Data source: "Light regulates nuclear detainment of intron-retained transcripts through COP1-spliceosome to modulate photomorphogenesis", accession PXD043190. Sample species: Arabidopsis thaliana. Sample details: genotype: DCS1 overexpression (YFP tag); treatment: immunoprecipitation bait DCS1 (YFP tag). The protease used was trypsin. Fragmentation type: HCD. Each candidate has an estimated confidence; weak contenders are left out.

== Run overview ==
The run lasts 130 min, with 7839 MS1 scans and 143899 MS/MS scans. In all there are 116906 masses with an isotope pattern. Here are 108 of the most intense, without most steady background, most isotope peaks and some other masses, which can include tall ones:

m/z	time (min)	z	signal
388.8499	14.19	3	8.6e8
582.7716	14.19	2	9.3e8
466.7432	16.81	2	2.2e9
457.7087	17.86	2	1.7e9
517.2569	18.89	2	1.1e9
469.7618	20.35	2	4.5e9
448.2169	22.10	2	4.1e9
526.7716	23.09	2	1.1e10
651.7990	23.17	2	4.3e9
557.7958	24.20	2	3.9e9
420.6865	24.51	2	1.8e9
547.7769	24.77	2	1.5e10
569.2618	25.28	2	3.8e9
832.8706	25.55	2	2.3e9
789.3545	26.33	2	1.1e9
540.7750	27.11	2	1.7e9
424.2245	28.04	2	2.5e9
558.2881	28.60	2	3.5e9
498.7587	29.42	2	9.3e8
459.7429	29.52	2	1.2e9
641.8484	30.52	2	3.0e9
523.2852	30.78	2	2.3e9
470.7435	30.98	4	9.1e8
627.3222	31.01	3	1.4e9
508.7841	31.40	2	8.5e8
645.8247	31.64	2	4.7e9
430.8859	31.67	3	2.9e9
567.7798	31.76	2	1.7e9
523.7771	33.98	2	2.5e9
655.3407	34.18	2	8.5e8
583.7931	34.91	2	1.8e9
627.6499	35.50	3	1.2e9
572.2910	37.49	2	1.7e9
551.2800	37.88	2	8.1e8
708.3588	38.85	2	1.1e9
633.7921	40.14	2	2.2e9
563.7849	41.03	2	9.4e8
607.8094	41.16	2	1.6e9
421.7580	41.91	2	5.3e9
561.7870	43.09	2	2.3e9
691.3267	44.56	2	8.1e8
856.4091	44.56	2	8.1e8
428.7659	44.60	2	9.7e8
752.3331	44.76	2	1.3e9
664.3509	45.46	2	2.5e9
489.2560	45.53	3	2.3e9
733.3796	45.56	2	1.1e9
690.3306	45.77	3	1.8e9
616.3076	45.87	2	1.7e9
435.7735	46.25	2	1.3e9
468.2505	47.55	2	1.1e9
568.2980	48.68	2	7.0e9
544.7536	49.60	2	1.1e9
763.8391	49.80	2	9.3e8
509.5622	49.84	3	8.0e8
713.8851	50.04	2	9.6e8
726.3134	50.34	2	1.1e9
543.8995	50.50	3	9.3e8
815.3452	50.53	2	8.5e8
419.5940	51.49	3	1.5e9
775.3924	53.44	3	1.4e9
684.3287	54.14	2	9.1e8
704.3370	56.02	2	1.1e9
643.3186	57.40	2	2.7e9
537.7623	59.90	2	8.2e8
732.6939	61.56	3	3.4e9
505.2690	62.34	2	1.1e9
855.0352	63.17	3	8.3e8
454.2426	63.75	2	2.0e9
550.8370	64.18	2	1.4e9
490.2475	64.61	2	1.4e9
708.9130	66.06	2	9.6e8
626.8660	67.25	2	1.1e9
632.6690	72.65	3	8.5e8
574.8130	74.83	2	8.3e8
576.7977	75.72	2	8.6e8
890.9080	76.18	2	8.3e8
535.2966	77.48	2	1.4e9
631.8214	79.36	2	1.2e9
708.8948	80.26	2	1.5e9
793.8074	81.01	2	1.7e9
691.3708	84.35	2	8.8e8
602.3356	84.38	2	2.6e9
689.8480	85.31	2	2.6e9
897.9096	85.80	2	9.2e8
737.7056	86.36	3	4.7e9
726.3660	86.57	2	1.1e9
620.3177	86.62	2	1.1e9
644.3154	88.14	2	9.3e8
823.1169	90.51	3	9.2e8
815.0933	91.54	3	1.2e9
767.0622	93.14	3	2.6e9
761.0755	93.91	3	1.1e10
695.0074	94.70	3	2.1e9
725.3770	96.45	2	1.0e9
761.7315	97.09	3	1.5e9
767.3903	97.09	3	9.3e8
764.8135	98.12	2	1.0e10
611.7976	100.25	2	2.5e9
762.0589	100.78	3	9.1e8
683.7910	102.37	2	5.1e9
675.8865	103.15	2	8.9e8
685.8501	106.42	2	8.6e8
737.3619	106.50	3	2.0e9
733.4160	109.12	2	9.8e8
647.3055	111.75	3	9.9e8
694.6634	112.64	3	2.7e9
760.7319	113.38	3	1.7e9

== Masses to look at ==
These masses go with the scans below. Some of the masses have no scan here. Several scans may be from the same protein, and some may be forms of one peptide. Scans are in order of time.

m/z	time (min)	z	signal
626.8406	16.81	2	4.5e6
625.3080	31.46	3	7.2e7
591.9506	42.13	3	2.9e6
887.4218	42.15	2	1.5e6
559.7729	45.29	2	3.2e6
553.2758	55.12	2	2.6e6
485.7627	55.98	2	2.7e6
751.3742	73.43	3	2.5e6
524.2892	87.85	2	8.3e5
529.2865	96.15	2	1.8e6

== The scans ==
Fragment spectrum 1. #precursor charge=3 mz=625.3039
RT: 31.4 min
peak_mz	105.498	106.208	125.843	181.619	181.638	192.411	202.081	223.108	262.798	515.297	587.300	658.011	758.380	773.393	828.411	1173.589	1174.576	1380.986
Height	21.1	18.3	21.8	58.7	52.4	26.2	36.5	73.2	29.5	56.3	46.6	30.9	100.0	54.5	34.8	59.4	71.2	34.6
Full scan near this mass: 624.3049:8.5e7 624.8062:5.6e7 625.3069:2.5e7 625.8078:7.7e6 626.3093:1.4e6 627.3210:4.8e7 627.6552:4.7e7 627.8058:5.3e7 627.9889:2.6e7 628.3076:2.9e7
Assignment: NSQNSAVSNTLQDDRPK
Confidence in the match: 0.90
Source protein: Preprotein translocase subunit SCY2, chloroplastic (SCY2, F4IQV7)
Identified fragments: b2 (202.081), y4 (515.297), y10++ (587.300), y6 (758.380), y15-NH3++ (828.411), y10 (1173.589)

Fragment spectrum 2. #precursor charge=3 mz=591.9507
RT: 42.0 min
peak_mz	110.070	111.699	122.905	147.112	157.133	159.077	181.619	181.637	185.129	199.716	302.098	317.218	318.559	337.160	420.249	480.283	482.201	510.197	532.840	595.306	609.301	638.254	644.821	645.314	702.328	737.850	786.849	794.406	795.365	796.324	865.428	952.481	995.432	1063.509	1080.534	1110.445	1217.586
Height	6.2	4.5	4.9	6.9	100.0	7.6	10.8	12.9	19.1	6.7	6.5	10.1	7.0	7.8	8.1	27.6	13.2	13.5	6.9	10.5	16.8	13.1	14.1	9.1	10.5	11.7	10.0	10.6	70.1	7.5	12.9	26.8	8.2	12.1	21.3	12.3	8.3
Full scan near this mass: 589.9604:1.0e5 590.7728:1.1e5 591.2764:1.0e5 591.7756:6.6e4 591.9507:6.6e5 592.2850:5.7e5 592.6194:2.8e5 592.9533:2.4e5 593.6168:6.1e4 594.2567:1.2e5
Assignment: AIDADAHQSAAQDYGIK
Confidence in the match: 0.99
Source protein: Protein disulfide-isomerase 2-3 (PDIL2-3, O48773)
Identified fragments: imm(H) (110.070), y1 (147.112), a2 (157.133), int SA (159.077), b2 (185.129), int DAD (302.098), y3 (317.218), int AHQ (337.160), y4 (480.283), y5 (595.306), y11++ (609.301), y12++ (644.821), y13++ (702.328), y14++ (737.850), y15-NH3++ (786.849), y7 (794.406), y15++ (795.365), y8 (865.428), y9 (952.481), y10-NH3 (1063.509), y10 (1080.534), y11 (1217.586)

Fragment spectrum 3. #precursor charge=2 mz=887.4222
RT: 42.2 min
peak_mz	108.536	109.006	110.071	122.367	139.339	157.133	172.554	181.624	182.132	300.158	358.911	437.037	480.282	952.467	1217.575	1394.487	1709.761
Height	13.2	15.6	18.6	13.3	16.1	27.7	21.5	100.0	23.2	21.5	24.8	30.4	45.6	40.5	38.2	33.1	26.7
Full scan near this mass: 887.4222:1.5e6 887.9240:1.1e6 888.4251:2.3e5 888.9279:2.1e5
Same neutral mass as scan 2, at another charge and at about the same time. Recurring here: that scan's y4, y9 and y11.
Assignment: AIDADAHQSAAQDYGIK
Confidence in the match: 0.90
Source protein: Protein disulfide-isomerase 2-3 (PDIL2-3, O48773)
Identified fragments: imm(H) (110.071), a2 (157.133), b3 (300.158), y4 (480.282), y9 (952.467), y11 (1217.575)

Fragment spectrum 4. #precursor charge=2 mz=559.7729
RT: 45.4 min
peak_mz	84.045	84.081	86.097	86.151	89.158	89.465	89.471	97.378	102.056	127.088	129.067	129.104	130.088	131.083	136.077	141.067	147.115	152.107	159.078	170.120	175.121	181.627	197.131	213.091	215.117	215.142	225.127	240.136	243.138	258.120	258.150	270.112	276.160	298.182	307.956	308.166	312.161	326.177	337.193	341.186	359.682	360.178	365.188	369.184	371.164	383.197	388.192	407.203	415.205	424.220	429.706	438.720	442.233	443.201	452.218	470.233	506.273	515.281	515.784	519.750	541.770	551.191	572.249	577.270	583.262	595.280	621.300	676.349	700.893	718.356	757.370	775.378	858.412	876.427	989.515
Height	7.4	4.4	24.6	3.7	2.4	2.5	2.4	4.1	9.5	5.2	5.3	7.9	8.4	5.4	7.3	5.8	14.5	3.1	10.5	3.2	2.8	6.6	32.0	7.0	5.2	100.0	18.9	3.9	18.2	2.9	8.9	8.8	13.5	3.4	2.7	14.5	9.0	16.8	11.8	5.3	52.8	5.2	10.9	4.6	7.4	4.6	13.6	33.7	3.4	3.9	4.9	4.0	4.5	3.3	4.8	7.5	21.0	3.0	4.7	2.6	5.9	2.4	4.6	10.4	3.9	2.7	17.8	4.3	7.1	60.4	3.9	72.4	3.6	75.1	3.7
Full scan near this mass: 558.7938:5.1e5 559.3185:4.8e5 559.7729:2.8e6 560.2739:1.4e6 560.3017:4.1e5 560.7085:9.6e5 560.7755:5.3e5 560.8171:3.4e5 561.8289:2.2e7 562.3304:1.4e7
Assignment: ELTGPDVMEK
Confidence in the match: 0.99
Source protein: Protein disulfide-isomerase 2-3 (PDIL2-3, O48773)
Identified fragments: imm(E-H2O) (84.045), imm(K-NH3) (84.081), imm(L/I) (86.097), a1 (102.056), y1-H2O (129.104), y1-NH3 (130.088), int TG-CO (131.083), int TG-H2O (141.067), y1 (147.115), int TG (159.078), int PD (213.091), a2 (215.142), b2-H2O (225.127), b2 (243.138), y2-H2O (258.150), int GPD (270.112), y2 (276.160), int PDV (312.161), b3-H2O (326.177), y6++ (359.682), int GPDV (369.184), int TGPD (371.164), b4-H2O (383.197), y7++ (388.192), y3 (407.203), y8++ (438.720), int PDVM (443.201), y4 (506.273), int PDVME (572.249), b6-H2O (595.280), y5 (621.300), y6 (718.356), y7-H2O (757.370), y7 (775.378), y8-H2O (858.412), y8 (876.427), y9 (989.515)

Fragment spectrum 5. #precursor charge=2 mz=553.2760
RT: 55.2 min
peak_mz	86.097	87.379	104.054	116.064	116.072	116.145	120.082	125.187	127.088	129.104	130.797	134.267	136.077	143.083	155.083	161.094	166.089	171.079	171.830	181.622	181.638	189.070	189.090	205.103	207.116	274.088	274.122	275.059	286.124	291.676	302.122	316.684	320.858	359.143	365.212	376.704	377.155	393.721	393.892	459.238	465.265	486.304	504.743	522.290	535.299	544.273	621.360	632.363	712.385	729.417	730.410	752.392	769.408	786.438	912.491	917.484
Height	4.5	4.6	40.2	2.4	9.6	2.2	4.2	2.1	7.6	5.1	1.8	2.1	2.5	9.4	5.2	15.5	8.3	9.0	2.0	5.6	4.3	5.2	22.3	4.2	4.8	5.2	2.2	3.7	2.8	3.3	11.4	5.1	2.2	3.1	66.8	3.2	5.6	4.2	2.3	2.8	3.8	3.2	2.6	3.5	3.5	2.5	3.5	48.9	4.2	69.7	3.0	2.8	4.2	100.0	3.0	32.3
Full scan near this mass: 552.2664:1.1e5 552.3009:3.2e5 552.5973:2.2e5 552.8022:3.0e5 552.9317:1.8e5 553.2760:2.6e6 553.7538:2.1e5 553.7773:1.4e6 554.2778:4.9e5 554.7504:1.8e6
Assignment: STMGPPNRVF
Confidence in the match: 0.99
Source protein: Large ribosomal subunit protein uL1x (RPL10AC, P59231)
Identified fragments: imm(M) (104.054), imm(F) (120.082), int GP-CO (127.088), int GP (155.083), a2 (161.094), y1 (166.089), b2-H2O (171.079), int MG (189.070), b2 (189.090), int MGP (286.124), b3-H2O (302.122), y5++ (316.684), b4-H2O (359.143), y6++ (365.212), b4 (377.155), y7++ (393.721), y8++ (459.238), int PPNR (465.265), y4 (535.299), parent-H2O++ (544.273), y5 (632.363), y6-NH3 (712.385), y6 (729.417), y7-NH3 (769.408), y7 (786.438), y8 (917.484)

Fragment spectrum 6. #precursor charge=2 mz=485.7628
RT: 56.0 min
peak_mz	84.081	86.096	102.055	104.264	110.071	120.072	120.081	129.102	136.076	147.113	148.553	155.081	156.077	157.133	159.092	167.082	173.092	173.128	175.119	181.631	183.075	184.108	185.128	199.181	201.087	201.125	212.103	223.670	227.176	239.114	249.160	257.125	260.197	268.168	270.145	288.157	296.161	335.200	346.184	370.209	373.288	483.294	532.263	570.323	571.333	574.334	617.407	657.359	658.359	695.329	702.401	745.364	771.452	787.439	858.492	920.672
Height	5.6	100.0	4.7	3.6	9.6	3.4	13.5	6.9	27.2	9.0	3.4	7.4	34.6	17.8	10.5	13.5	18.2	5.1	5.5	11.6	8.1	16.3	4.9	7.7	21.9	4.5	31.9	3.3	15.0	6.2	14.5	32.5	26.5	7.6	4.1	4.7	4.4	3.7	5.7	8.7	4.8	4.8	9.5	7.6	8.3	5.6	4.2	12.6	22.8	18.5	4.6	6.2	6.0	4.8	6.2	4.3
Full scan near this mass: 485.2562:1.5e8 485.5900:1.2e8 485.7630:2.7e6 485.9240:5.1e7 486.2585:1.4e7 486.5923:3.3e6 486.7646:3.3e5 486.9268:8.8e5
Assignment: EAISSIITH
Confidence in the match: 0.99
Source protein: Large ribosomal subunit protein uL1x (RPL10AC, P59231)
Identified fragments: imm(L/I) (86.096), a1 (102.055), imm(H) (110.071), y1 (156.077), int AI-CO (157.133), a2 (173.092), int IS-CO (173.128), b2-H2O (183.075), int AI (185.128), int II-CO (199.181), b2 (201.087), int IS (201.125), int II (227.176), y2-H2O (239.114), y2 (257.125), int ISS-H2O (270.145), int ISS (288.157), b3-H2O (296.161), y3 (370.209), y4 (483.294), y5 (570.323), y6 (657.359)

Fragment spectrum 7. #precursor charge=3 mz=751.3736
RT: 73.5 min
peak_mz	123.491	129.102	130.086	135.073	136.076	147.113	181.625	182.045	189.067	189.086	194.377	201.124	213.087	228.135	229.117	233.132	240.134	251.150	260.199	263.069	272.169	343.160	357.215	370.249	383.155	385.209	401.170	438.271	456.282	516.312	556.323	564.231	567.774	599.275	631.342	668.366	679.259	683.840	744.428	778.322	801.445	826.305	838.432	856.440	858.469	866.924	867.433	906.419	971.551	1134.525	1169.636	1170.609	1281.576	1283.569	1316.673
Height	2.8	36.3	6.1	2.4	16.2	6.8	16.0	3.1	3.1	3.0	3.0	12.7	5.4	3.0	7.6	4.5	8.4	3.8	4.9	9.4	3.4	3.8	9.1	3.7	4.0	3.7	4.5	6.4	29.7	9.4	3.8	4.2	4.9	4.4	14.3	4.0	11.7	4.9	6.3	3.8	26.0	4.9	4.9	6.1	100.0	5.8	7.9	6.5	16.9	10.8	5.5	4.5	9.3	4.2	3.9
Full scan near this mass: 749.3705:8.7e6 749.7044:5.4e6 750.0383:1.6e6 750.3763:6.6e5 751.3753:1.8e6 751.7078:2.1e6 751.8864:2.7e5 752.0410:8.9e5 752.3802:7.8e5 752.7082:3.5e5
Assignment: VEKVPDSTYDM[Oxidation]IGGLDQQIK
Confidence in the match: 0.99
Source protein: 26S proteasome regulatory subunit 8 homolog A (RPT6A, Q9C5U3) (or a close relative)
Identified fragments: y1-H2O (129.102), y1-NH3 (130.086), imm(Y) (136.076), y1 (147.113), int ST (189.086), a2 (201.124), int PD (213.087), int IGG (228.135), b2 (229.117), y2 (260.199), int DM[Oxidation] (263.069), int GGLD (343.160), b3 (357.215), int PDST (401.170), b4-H2O (438.271), b4 (456.282), y4 (516.312), int PDSTY (564.231), b10++ (567.774), y5 (631.342), b6 (668.366), int PDSTYD (679.259), y6 (744.428), y7 (801.445), b8-H2O (838.432), b8 (856.440), y8 (858.469), y9 (971.551), b10 (1134.525), b11 (1281.576)

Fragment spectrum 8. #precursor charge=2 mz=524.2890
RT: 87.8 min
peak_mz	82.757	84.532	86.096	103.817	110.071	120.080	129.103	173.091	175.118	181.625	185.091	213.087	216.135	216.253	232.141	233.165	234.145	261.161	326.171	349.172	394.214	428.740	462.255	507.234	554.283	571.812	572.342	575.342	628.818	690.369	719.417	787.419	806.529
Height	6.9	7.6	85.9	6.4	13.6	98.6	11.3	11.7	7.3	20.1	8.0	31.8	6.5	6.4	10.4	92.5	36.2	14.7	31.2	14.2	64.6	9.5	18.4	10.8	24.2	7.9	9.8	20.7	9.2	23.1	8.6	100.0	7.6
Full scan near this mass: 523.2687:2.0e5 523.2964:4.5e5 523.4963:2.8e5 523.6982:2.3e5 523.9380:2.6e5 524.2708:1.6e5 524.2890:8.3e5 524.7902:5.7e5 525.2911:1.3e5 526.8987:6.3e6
Assignment: FLPDILDSK
Confidence in the match: 0.99
Source protein: Protein disulfide-isomerase 2-3 (PDIL2-3, O48773) (or a close relative)
Identified fragments: imm(L/I) (86.096), imm(F) (120.080), y1-H2O (129.103), int PD-CO (185.091), int PD (213.087), y2-H2O (216.135), a2 (233.165), y2 (234.145), b2 (261.161), int LPD (326.171), y3 (349.172), y7++ (394.214), y4 (462.255), int PDILD (554.283), y5 (575.342), y6 (690.369), y7 (787.419)

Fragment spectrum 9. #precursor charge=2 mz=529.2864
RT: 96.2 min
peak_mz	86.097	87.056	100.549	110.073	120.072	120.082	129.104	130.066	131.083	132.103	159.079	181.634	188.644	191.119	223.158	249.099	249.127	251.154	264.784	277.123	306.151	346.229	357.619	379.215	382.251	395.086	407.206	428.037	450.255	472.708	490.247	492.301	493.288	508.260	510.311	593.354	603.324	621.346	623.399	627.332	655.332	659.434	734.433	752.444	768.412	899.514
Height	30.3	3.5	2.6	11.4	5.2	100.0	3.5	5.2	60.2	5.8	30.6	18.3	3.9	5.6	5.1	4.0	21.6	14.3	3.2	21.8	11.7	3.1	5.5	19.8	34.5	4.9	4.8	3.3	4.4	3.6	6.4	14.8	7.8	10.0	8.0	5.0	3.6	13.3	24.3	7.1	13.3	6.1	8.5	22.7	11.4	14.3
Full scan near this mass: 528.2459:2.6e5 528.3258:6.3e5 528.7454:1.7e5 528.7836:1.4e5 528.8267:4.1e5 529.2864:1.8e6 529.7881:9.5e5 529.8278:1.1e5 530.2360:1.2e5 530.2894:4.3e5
Assignment: SAFELQHLL
Confidence in the match: 0.99
Source protein: Protein disulfide-isomerase 2-3 (PDIL2-3, O48773)
Identified fragments: imm(L/I) (86.097), imm(H) (110.073), imm(F) (120.082), a2 (131.083), y1 (132.103), b2 (159.079), int HL-CO (223.158), int FE-CO (249.127), int HL (251.154), int FE (277.123), b3 (306.151), int LQH (379.215), y3 (382.251), b7++ (407.206), y7++ (450.255), y4-H2O (492.301), y4-NH3 (493.288), int ELQH (508.260), y4 (510.311), y5 (623.399), y6-H2O (734.433), y6 (752.444), y7 (899.514)

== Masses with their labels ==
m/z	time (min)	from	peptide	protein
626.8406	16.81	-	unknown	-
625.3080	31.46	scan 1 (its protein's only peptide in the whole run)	NSQNSAVSNTLQDDRPK	SCY2 (rests on one peptide)
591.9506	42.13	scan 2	AIDADAHQSAAQDYGIK	PDIL2-3
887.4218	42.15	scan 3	AIDADAHQSAAQDYGIK	PDIL2-3
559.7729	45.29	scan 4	ELTGPDVMEK	PDIL2-3
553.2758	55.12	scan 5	STMGPPNRVF	RPL10AC
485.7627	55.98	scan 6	EAISSIITH	RPL10AC
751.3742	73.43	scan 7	VEKVPDSTYDM[Oxidation]IGGLDQQIK	RPT6A (or a close relative)
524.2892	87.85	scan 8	FLPDILDSK	PDIL2-3 (or a close relative)
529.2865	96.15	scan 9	SAFELQHLL	PDIL2-3

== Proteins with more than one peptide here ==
- Scans 2, 3, 4, 8 and 9: 4 peptides of Protein disulfide-isomerase 2-3 (PDIL2-3, O48773). These scans cover residues 85-101, 279-288, 300-308 and 373-381 of its 440 residues. 1 of the peptides could also come from a close relative.
- Scans 5 and 6: 2 peptides of Large ribosomal subunit protein uL1x (RPL10AC, P59231). These scans cover residues 11-19 and 208-217 of its 217 residues.